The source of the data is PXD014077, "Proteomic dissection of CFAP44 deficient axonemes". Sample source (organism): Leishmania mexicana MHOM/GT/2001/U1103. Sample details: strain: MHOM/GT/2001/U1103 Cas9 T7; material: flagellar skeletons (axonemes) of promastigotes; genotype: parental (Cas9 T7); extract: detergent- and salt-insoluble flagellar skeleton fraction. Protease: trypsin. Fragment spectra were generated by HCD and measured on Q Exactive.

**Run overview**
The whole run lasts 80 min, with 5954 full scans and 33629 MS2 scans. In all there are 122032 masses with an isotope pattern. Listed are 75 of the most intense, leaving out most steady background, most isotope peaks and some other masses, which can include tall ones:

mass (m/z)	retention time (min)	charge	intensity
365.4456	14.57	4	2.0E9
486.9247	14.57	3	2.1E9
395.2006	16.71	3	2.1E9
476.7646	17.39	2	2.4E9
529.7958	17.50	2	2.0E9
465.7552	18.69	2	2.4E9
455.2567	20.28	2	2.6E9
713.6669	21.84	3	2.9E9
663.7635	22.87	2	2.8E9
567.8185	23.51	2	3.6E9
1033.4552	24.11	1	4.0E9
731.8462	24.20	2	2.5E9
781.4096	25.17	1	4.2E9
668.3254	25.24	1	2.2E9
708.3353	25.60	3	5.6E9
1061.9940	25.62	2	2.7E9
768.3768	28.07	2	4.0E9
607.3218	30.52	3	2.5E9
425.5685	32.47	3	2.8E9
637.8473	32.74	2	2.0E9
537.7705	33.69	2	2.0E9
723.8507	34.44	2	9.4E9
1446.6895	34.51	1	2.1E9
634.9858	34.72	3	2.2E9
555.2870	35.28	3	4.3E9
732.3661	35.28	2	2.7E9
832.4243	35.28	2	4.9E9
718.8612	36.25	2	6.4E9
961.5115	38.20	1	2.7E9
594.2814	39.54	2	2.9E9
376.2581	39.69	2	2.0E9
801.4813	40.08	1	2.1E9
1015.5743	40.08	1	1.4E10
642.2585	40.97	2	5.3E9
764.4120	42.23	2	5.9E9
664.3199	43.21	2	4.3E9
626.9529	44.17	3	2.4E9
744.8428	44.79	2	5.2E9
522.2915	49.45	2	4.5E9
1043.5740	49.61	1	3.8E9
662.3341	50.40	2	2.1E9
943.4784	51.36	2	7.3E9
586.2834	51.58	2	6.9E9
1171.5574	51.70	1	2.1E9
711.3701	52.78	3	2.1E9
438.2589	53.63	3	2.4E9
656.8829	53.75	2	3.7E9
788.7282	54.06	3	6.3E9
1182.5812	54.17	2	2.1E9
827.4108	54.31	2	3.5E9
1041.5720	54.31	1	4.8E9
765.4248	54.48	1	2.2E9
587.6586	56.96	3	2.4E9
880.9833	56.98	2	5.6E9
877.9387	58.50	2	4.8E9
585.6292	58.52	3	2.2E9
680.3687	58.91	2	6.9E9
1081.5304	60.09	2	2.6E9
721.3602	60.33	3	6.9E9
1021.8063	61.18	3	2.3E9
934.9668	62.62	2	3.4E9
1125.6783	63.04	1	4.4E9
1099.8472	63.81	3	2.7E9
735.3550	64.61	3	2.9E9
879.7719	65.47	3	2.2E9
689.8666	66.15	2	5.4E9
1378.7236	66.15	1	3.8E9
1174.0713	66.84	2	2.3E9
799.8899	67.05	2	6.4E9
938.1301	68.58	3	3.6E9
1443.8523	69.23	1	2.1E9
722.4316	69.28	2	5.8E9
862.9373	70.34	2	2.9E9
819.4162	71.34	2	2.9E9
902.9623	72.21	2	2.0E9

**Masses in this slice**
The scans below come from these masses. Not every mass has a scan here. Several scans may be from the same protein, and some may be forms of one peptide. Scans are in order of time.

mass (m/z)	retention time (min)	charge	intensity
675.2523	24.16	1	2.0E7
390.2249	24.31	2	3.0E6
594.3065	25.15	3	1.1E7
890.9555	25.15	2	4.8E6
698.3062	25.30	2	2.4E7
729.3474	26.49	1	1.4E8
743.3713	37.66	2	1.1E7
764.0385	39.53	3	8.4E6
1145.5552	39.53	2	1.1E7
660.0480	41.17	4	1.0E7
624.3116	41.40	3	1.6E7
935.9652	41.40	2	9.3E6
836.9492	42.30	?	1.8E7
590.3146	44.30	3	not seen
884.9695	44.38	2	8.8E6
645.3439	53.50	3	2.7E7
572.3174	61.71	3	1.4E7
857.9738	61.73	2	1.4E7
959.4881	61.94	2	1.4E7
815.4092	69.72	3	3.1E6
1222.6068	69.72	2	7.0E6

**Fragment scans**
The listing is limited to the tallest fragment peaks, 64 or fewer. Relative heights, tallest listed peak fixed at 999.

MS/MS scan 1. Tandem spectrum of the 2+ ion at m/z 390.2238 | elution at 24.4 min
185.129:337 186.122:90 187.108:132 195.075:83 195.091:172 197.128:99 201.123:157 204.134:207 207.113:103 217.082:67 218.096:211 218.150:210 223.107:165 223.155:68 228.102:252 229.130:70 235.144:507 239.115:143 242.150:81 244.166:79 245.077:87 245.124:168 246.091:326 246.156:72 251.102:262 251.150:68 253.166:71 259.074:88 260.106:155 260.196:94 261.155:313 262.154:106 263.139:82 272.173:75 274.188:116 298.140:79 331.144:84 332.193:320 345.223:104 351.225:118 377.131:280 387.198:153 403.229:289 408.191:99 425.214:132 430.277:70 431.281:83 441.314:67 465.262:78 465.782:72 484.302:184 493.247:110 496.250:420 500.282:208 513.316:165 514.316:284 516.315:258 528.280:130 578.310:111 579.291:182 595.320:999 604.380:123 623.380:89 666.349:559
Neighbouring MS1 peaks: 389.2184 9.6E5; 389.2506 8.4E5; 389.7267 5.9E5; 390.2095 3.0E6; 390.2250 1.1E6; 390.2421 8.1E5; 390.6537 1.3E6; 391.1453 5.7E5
Hits:
1. IAVAYSR (90%)
From: Dynein (LMXM_31_1060, E9B2N1)
Ion assignments: y5 (595.320); y6 (666.349); y4 (496.250); b2 (185.129); b5-H2O (500.282); y2-NH3 (245.124); y3 (425.214); y2 (262.154); y3-NH3 (408.191); int(AVA) (242.150)

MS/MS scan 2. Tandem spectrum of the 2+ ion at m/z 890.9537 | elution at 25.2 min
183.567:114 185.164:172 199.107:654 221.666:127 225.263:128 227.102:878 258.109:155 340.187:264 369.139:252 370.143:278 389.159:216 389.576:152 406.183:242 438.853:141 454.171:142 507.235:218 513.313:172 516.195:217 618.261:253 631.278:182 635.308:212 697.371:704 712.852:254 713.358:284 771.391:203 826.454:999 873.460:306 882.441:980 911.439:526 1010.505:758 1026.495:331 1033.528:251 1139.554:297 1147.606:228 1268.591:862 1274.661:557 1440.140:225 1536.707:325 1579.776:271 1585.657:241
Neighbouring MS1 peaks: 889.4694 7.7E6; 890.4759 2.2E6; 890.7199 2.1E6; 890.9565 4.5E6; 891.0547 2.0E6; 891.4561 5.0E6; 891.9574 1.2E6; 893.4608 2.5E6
Hits:
1. KVEREEVYLQTC[Carbamidomethyl]AR (99%)
From: Dynein (LMXM_31_1060, E9B2N1)
Ion assignments: p-NH3^2 (882.441); y10 (1268.591); y8 (1010.505); b10 (1274.661); y7 (911.439); y12-NH3 (1536.707); y9 (1139.554); y11^2 isotope (713.358); b3-NH3 (340.187); y11^2 (712.852); y5-NH3 (618.261); b8 (1033.528); y3 (406.183); y4 (507.235); y3-NH3 (389.159); b6 (771.391); b4 (513.313)

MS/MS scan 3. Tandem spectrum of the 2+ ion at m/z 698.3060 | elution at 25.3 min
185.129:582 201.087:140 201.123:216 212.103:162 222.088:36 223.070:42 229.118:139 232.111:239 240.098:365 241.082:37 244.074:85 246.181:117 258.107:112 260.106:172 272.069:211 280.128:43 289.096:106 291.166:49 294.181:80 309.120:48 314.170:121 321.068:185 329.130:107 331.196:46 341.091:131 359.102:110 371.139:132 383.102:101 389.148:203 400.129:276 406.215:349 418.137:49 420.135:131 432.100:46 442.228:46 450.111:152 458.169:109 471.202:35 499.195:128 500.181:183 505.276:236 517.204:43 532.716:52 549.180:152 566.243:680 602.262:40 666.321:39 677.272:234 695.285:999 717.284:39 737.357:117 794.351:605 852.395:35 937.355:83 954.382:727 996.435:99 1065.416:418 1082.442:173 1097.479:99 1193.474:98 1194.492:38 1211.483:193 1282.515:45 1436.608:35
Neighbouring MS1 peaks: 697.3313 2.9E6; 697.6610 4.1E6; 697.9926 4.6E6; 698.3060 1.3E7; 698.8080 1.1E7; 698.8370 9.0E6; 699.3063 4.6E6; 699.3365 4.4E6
Hits:
1. LAEQC[Carbamidomethyl]VEC[Carbamidomethyl]C[Carbamidomethyl]VK (99%)
From: Dynein (LMXM_31_1060, E9B2N1)
Ion assignments: y5 (695.285); y7 (954.382); y4 (566.243); y6 (794.351); b2 (185.129); y8-NH3 (1065.416); int(EQ-H2O) (240.098); y3 (406.215); int(EQC[Carbamidomethyl]-H2O) (400.129); int(C[Carbamidomethyl]V-CO) (232.111); y5-H2O (677.272); int(VE-CO) (201.123); int(C[Carbamidomethyl]VE) (389.148); y9 (1211.483); int(C[Carbamidomethyl]C[Carbamidomethyl]) (321.068); y8 (1082.442); int(C[Carbamidomethyl]V) (260.106); int(C[Carbamidomethyl]VEC[Carbamidomethyl]) (549.180); int(EC[Carbamidomethyl]C[Carbamidomethyl]) (450.111); int(AE) (201.087); int(VE) (229.118); int(C[Carbamidomethyl]VE-H2O) (371.139); int(C[Carbamidomethyl]C[Carbamidomethyl]V) (420.135); b3 (314.170); y2 (246.181); int(EQ) (258.107); int(QC[Carbamidomethyl]) (289.096); y9-H2O (1193.474); y7-NH3 (937.355); y8-H2O^2 (532.716); int(EQC[Carbamidomethyl]) (418.137); int(EC[Carbamidomethyl]C[Carbamidomethyl]-H2O) (432.100); b4 (442.228); y10 (1282.515); int(EQC[Carbamidomethyl]V) (517.204); b5 (602.262)

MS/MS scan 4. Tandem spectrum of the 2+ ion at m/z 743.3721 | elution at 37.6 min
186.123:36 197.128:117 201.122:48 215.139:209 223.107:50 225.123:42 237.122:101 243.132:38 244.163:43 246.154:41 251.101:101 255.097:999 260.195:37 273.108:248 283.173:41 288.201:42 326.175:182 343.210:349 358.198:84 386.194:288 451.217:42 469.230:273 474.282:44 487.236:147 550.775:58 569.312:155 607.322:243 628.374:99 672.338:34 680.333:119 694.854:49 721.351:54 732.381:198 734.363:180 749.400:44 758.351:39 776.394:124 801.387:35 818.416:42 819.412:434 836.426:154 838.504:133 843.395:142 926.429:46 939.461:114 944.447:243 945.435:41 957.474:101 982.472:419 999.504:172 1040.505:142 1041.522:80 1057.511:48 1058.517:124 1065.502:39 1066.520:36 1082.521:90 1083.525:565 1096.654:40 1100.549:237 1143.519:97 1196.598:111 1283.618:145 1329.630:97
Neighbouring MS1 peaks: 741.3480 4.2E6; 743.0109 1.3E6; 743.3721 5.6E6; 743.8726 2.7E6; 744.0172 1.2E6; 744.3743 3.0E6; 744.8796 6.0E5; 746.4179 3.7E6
Hits:
1. [Acetyl]-TEITYSYSRPAR (99%)
From: Dynein (LMXM_31_1060, E9B2N1)
Ion assignments: b2-H2O (255.097); y9-NH3 (1083.525); y7-NH3 (819.412); y8-NH3 (982.472); y3 (343.210); b3 (386.194); b4-H2O (469.230); b2 (273.108); y10^2 (607.322); y9 (1100.549); int(IT) (215.139); y6-NH3 (732.381); p-H2O^2 (734.363); y8 (999.504); y5-NH3 (569.312); y7 (836.426); b4 (487.236); int(IT-H2O) (197.128); y10-NH3 (1196.598); int(YS) (251.101); b9 (1143.519); y9-H2O (1082.521); a3 (358.198); y9^2 (550.775); int(YS-CO) (223.107); y6 (749.400); int(EI-H2O) (225.123); y7-H2O (818.416); y2 (246.154); int(EI) (243.132)

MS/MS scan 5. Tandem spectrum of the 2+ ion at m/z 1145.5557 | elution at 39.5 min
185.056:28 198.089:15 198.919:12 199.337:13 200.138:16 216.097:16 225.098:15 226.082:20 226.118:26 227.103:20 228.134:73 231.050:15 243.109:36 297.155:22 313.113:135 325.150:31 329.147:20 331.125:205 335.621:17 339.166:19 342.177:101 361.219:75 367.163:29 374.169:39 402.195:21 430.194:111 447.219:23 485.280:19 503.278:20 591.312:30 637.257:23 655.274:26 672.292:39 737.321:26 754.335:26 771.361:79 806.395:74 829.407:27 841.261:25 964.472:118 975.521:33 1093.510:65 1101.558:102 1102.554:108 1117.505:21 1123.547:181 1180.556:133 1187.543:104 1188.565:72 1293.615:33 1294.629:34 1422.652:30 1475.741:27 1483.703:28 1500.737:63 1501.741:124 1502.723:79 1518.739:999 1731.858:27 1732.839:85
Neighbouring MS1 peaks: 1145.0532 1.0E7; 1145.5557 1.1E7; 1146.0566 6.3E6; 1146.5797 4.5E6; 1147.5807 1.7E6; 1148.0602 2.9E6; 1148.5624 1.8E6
Hits:
1. DSQVQNVPQLSEASTNTESVR at M+1 (99%)
From: Dynein (LMXM_31_1060, E9B2N1)
Ion assignments: y14 (1518.739); b3 (331.125); b3-H2O (313.113); y11 (1180.556); y14-H2O isotope (1501.741); y9 (964.472); b4 (430.194); int(VQN) (342.177); b7 (771.361); y3 (361.219); y7 (806.395); int(QV) (228.134); y10 (1093.510); y14-H2O (1500.737); b6 (672.292); int(ASTN) (374.169); int(QN) (243.109); y12 isotope (1294.629); y12 (1293.615); y5 (591.312); b14 (1483.703); b2-H2O (185.056); y16 (1731.858); b6-NH3 (655.274); int(PQ) (226.118); b7-NH3 (754.335); int(QV-CO) (200.138); int(SQ) (216.097); int(SQ-H2O) (198.089)

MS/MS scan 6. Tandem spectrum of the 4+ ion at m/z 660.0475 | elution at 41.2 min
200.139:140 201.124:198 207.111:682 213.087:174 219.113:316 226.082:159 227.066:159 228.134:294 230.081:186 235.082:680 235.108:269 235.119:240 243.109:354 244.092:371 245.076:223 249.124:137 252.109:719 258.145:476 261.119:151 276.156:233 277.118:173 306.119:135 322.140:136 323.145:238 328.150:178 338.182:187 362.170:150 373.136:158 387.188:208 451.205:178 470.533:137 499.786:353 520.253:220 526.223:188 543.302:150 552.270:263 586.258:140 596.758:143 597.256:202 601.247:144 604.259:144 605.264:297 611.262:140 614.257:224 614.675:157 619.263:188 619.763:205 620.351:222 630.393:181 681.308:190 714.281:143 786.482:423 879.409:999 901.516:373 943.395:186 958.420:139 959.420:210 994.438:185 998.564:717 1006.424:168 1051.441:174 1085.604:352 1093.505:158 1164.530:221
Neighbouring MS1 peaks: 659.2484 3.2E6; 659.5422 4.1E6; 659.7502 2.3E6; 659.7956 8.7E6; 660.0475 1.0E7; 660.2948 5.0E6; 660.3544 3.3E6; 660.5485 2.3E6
Hits:
1. NHAQYHGEGGWPHAVDPTEFEEK at M+2 (99%)
From: Dynein (LMXM_31_1060, E9B2N1)
Ion assignments: y7 (879.409); b2 (252.109); b2-NH3 (235.082); y2-H2O (258.145); int(GEG) (244.092); int(PTEFE) isotope (605.264); y4 (552.270); b3 (323.145); y2 (276.156); y10 (1164.530); int(PHAVD) (520.253); y3-H2O (387.188); b11^2 isotope (619.763); y5 (681.308); b10^2 (526.223); b11^2 (619.263); y8 (994.438); b4 (451.205); int(PTE) (328.150); b10 (1051.441); int(GEG-H2O) (226.082); y9 (1093.505); int(PTEFE) (604.259); b16^3 (586.258); b3-NH3 (306.119)

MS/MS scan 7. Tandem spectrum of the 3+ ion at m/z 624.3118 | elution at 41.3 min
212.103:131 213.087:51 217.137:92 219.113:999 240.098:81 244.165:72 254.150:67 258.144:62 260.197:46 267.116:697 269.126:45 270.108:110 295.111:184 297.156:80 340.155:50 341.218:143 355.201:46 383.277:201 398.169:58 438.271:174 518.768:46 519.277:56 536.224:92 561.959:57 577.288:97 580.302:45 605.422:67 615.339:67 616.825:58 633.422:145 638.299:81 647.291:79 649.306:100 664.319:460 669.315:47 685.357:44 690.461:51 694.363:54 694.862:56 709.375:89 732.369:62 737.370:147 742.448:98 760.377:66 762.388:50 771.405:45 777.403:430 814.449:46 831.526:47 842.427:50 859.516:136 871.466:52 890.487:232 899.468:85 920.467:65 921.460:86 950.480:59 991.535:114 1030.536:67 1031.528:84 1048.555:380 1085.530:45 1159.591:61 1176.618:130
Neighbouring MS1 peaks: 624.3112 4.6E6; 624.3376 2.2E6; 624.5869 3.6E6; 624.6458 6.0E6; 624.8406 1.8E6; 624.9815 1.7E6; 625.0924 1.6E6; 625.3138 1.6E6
Hits:
1. YMIGTEQGTILSC[Carbamidomethyl]NRK (99%)
From: Dynein (LMXM_31_1060, E9B2N1)
Ion assignments: a2 (267.116); y5 (664.319); y6 (777.403); y9 (1048.555); y7 (890.487); b2 (295.111); y10 (1176.618); y8 (991.535); y4 (577.288); y9-NH3 (1031.528); y5-NH3 (647.291); y9-H2O (1030.536); y6-NH3 (760.377); y13^2 (732.369); y10-NH3 (1159.591); y10-NH3^2 (580.302)

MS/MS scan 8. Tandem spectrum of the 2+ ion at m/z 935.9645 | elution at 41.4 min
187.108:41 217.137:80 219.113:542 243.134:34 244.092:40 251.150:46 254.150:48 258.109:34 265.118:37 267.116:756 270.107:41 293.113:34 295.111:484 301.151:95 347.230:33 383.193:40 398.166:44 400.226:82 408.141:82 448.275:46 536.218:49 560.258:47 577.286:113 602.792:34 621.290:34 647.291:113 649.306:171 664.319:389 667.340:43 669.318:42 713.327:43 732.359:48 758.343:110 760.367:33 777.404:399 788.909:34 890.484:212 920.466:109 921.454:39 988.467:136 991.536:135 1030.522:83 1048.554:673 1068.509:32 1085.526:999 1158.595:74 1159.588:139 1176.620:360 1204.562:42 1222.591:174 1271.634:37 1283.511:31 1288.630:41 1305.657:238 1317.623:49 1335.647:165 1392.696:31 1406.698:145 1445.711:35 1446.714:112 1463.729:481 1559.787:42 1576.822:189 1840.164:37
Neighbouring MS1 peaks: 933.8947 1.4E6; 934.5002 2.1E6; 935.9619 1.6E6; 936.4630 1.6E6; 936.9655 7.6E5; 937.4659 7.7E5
Same neutral mass as scan 7, at another charge and at about the same time. Shared peaks include scan 7's y4, y5, y6, y7, y8, y9, y10 and y13^2.
Hits:
1. YMIGTEQGTILSC[Carbamidomethyl]NRK (99%)
From: Dynein (LMXM_31_1060, E9B2N1)
Ion assignments: a2 (267.116); y9 (1048.554); b2 (295.111); y13 (1463.729); y6 (777.404); y5 (664.319); y10 (1176.620); y11 (1305.657); y7 (890.484); y14 (1576.822); y12 (1406.698); y10-NH3 (1159.588); y8 (991.536); y4 (577.286); y5-NH3 (647.291); y13-NH3 (1446.714); y3-NH3 (400.226); y10-H2O (1158.595); y13^2 (732.359); y4-NH3 (560.258); y14-NH3 (1559.787); y11-NH3 (1288.630); y13-H2O (1445.711); int(EQ) (258.109); y14^2 (788.909); y6-NH3 (760.367)
Likely co-fragmented peptide: YEDAGLHPGYTYSLER (2+), giving b2 (293.113); b3 (408.141); y5 (667.340); y8 (988.467); y9 (1085.526); y10 (1222.591); y12 (1392.696)

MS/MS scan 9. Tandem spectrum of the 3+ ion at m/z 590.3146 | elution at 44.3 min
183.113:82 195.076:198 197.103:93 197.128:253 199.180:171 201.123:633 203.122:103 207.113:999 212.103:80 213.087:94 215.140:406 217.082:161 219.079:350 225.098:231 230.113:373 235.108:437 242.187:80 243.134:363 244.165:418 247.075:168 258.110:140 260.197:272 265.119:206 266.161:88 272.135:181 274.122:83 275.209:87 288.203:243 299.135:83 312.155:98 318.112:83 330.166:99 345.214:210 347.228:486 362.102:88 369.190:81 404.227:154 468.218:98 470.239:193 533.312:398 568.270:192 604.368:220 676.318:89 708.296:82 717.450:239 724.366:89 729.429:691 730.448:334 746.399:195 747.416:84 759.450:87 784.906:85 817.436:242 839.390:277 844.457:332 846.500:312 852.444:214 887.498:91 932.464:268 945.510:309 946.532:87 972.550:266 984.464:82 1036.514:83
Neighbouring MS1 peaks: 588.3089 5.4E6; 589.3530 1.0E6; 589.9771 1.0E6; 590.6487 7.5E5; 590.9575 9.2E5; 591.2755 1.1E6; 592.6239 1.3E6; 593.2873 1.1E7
Hits:
1. SLIEESHKDPVWSLK at M+1 (99%)
From: Dynein (LMXM_31_1060, E9B2N1)
Ion assignments: y6 (729.429); b2 (201.123); y3 (347.228); y4 (533.312); y7 (844.457); y2 (260.197); y8 (972.550); int(PVWS) (470.239); int(DPV) (312.155); int(SHKD) (468.218); b2-H2O (183.113); y2-H2O (242.187)

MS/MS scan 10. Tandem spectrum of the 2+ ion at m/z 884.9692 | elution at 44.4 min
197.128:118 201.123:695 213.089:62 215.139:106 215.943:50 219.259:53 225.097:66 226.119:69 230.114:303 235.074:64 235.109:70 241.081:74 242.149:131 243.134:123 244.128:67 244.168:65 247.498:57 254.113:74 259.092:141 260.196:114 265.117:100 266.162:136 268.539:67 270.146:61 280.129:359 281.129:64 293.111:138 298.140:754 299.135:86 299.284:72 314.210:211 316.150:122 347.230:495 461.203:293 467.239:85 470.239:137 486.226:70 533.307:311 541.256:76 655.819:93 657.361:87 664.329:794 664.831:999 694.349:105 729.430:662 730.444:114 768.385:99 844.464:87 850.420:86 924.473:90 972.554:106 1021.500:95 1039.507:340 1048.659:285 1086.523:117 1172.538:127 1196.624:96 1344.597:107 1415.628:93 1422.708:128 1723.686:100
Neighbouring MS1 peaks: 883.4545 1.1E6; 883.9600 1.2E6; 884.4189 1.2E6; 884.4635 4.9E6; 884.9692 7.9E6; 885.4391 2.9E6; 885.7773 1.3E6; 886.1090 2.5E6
Hits:
1. SLIEESHKDPVWSLK at M+1 (99%)
From: Dynein (LMXM_31_1060, E9B2N1)
Ion assignments: b2 (201.123); y6 (729.430); y3 (347.230); b9 (1039.507); y4 (533.307); b3 (314.210); int(PVWS) (470.239); y2 (260.196); y8 (972.554); b9-H2O (1021.500); b8 (924.473); y7 (844.464)

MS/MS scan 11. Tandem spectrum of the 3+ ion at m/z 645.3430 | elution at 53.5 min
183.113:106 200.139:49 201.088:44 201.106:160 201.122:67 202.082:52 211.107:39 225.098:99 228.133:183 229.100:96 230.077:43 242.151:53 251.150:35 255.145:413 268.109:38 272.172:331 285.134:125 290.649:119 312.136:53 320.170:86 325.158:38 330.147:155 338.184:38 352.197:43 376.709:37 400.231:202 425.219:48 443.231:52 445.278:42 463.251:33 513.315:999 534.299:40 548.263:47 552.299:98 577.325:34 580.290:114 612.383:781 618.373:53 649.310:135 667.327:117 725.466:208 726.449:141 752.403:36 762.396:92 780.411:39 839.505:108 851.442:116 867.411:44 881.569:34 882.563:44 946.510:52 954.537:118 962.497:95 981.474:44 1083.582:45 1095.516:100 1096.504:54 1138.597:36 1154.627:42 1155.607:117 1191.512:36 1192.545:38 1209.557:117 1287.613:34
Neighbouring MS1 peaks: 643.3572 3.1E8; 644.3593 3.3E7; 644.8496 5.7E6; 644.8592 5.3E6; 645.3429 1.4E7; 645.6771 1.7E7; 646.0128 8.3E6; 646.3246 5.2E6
Hits:
1. PMTIHSIAEDNLVLQPR (99%)
From: Dynein (LMXM_31_1060, E9B2N1)
Ion assignments: y4 (513.315); y5 (612.383); y2-NH3 (255.145); y2 (272.172); y6 (725.466); y3 (400.231); int(NL) (228.133); a2 (201.106); b3 (330.147); b6-H2O (649.310); b5^2 (290.649); y8 (954.537); b11 (1209.557); b6 (667.327); b8 (851.442); b5 (580.290); y7 (839.505); int(SI-H2O) (183.113); b10 (1095.516); int(HS) (225.098); a5 (552.299); b2 (229.100); b7-H2O (762.396); int(IHS-H2O) (320.170); int(SI) (201.122); b3-H2O (312.136); int(LQ) (242.151); int(DN-CO) (202.082); b4 (443.231); int(NL-CO) (200.139); b4-H2O (425.219); b10^2 (548.263); y9 (1083.582); int(AE) (201.088); int(TIH) (352.197); int(DN) (230.077); y10 (1154.627); b7 (780.411); b6-H2O^2 (325.158); int(IHS) (338.184); int(IH) (251.150)

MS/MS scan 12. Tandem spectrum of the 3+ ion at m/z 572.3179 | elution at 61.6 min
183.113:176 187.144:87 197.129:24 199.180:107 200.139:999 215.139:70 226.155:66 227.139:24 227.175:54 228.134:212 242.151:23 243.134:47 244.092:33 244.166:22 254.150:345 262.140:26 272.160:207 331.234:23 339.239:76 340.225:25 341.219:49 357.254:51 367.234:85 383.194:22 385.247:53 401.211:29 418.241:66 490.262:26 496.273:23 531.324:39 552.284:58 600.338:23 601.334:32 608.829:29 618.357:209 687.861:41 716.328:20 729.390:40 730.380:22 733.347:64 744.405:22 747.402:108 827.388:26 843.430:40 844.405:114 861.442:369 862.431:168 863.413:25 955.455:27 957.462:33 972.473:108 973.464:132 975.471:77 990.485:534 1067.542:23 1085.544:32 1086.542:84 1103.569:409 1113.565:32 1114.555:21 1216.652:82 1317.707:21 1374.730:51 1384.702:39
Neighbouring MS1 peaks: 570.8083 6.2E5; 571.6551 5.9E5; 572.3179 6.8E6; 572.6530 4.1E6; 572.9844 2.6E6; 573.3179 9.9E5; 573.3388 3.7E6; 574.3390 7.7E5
Hits:
1. NIIGTLLENESLRDK (99%)
From: Dynein (LMXM_31_1060, E9B2N1)
Ion assignments: a2 (200.139); y8 (990.485); y9 (1103.569); y7 (861.442); int(IGT-H2O) (254.150); b2 (228.134); y5 (618.357); int(IGT) (272.160); y8-NH3 (973.464); y7-NH3 (844.405); y6 (747.402); y8-H2O (972.473); int(II-CO) (199.180); int(TL-CO) (187.144); y9-NH3 (1086.542); y10 (1216.652); int(TL) (215.139); y3 (418.241); y9^2 (552.284); int(II) (227.175); int(IIGT) (385.247); y12 (1374.730); b3 (341.219); int(LE) (243.134); y12^2 (687.861); y6-H2O (729.390); y7-H2O (843.430); y4 (531.324); int(EN) (244.092); y5-NH3 (601.334); y10^2 (608.829); y3-NH3 (401.211); y2 (262.140); int(TL-H2O) (197.129); y13^2 (744.405); y6-NH3 (730.380); y11 (1317.707)

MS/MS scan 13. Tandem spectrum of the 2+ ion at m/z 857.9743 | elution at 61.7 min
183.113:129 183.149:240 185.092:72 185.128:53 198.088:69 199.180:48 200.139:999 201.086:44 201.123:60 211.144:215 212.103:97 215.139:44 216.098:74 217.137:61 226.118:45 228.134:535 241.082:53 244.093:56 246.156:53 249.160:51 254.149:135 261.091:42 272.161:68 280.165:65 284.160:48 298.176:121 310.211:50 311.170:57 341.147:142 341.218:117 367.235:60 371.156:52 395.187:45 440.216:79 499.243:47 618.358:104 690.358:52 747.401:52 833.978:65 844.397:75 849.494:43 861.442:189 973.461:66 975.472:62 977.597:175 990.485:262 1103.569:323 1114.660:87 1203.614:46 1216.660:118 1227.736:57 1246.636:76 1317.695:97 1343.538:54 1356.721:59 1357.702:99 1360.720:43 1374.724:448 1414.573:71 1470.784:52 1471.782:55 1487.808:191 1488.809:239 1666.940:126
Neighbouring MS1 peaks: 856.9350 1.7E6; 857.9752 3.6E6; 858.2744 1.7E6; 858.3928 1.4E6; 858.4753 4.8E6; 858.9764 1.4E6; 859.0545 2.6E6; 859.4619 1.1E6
The same neutral mass as scan 12, at another charge and at about the same time. Recurring here: that scan's y5, y6, y7, y8, y9, y10, y11 and y12.
Hits:
1. NIIGTLLENESLRDK (99%)
From: Dynein (LMXM_31_1060, E9B2N1)
Ion assignments: a2 (200.139); b2 (228.134); y12 (1374.724); y9 (1103.569); y8 (990.485); y13 isotope (1488.809); y13 (1487.808); y7 (861.442); int(IGT-H2O) (254.149); int(SL-H2O) (183.113); y10 (1216.660); b3 (341.218); y5 (618.358); y12-NH3 (1357.702); y11 (1317.695); int(EN-CO) (216.098); int(IGT) (272.161); y8-NH3 (973.461); int(SL) (201.123); y12-H2O (1356.721); int(EN) (244.093); y13-NH3 isotope (1471.782); y6 (747.401); y13-NH3 (1470.784); int(TL) (215.139)

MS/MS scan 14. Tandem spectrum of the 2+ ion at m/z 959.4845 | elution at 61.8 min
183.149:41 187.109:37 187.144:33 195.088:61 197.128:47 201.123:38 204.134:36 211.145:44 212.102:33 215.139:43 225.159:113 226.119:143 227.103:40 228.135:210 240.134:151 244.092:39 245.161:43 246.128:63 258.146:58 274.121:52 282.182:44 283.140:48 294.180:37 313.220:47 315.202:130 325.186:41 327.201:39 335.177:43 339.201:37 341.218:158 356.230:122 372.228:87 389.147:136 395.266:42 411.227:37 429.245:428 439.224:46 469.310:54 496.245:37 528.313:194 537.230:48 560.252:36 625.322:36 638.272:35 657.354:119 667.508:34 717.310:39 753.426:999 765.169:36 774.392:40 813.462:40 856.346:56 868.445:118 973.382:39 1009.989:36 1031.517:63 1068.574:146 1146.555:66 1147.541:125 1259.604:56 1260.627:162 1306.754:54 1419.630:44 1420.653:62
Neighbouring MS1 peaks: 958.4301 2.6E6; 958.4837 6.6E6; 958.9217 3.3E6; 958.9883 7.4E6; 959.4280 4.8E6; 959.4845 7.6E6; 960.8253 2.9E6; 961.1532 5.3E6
Hits:
1. GVLGGLC[Carbamidomethyl]LDYDPQVGGPAK at M+2 (99%)
From: Dynein (LMXM_31_1060, E9B2N1)
Ion assignments: y8 (753.426); y5 (429.245); int(QV) (228.135); y6 (528.313); int(LGGL) (341.218); int(PQ) (226.119); int(C[Carbamidomethyl]LD) (389.147); y3 (315.202); y9 (868.445); y4 (372.228); y11 (1146.555); int(LC[Carbamidomethyl]-CO) (246.128); y10 (1031.517); y12 (1259.604); int(LC[Carbamidomethyl]) (274.121); int(GGPA) (283.140); y13 (1419.630); int(PQV) (325.186); b4 (327.201); y2-NH3 (201.123); int(GGP) (212.102)

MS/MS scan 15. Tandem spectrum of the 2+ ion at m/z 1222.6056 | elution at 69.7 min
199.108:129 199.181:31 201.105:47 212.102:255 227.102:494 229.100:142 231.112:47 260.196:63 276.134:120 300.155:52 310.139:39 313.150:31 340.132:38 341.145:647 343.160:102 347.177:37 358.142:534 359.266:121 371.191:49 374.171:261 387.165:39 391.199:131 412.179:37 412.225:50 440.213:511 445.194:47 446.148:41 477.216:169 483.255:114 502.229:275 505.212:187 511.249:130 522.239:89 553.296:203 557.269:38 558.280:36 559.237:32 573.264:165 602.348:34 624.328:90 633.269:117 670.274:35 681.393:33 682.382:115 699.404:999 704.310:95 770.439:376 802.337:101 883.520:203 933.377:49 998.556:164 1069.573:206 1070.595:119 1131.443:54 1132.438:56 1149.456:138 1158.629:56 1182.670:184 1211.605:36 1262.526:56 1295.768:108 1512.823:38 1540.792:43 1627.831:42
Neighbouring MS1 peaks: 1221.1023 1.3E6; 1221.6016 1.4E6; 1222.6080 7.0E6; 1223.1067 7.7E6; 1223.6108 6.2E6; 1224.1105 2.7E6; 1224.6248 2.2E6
Hits:
1. MPEFQANDSEIIADIAPNEVIK (99%)
From: Dynein (LMXM_31_1060, E9B2N1)
Ion assignments: y6 (699.404); int(PNE) (341.145); b3 (358.142); int(PNEV) (440.213); int(PE) (227.102); y7 (770.439); int(PEFQ) (502.229); int(PEF) (374.171); int(PN) (212.102); y10 (1069.573); int(PNEVI) (553.296); y8 (883.520); b4 (505.212); y11 (1182.670); a4 (477.216); int(PEFQA) (573.264); y9 (998.556); b2 (229.100); b10 (1149.456); int(PE-CO) (199.108); y3 (359.266); int(FQ) (276.134); b5 (633.269); y6-NH3 (682.382); y12 (1295.768); int(NEV) (343.160); b6 (704.310); y2 (260.196); b10-NH3 (1132.438); b11 (1262.526); b10-H2O (1131.443); int(IAD) (300.155); int(ADIA) (371.191); b8 (933.377); int(DSEI) (445.194); a2 (201.105); int(NDSE) (446.148); b3-H2O (340.132); int(APNE) (412.179); y5 (602.348); y6-H2O (681.393)

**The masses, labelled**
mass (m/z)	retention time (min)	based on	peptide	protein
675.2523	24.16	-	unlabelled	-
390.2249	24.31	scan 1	IAVAYSR	Dynein (E9B2N1)
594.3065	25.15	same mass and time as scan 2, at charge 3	KVEREEVYLQTC[Carbamidomethyl]AR	Dynein (E9B2N1)
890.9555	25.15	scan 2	KVEREEVYLQTC[Carbamidomethyl]AR	Dynein (E9B2N1)
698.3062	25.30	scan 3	LAEQC[Carbamidomethyl]VEC[Carbamidomethyl]C[Carbamidomethyl]VK	Dynein (E9B2N1)
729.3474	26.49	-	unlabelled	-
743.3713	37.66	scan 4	[Acetyl]-TEITYSYSRPAR	Dynein (E9B2N1)
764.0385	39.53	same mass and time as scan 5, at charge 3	DSQVQNVPQLSEASTNTESVR at M+1	Dynein (E9B2N1)
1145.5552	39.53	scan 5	DSQVQNVPQLSEASTNTESVR at M+1	Dynein (E9B2N1)
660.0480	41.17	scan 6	NHAQYHGEGGWPHAVDPTEFEEK at M+2	Dynein (E9B2N1)
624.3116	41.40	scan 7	YMIGTEQGTILSC[Carbamidomethyl]NRK	Dynein (E9B2N1)
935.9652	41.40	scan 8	YMIGTEQGTILSC[Carbamidomethyl]NRK	Dynein (E9B2N1)
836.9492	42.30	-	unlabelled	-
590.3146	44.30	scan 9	SLIEESHKDPVWSLK at M+1	Dynein (E9B2N1)
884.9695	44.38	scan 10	SLIEESHKDPVWSLK at M+1	Dynein (E9B2N1)
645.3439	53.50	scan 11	PMTIHSIAEDNLVLQPR	Dynein (E9B2N1)
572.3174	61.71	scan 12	NIIGTLLENESLRDK	Dynein (E9B2N1)
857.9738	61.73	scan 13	NIIGTLLENESLRDK	Dynein (E9B2N1)
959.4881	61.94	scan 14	GVLGGLC[Carbamidomethyl]LDYDPQVGGPAK at M+2	Dynein (E9B2N1)
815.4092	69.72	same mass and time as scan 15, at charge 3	MPEFQANDSEIIADIAPNEVIK	Dynein (E9B2N1)
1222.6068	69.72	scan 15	MPEFQANDSEIIADIAPNEVIK	Dynein (E9B2N1)

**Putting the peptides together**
- Scans 1, 2, 3, 4, 5, 6, 7, 8, 9, 10, 11, 12, 13, 14 and 15: 12 peptides of Dynein (LMXM_31_1060, E9B2N1). These scans cover residues 2-13, 18-39, 49-69, 72-94, 100-124, 180-186, 258-272, 301-317, 325-359 and 506-520 of its 601 residues.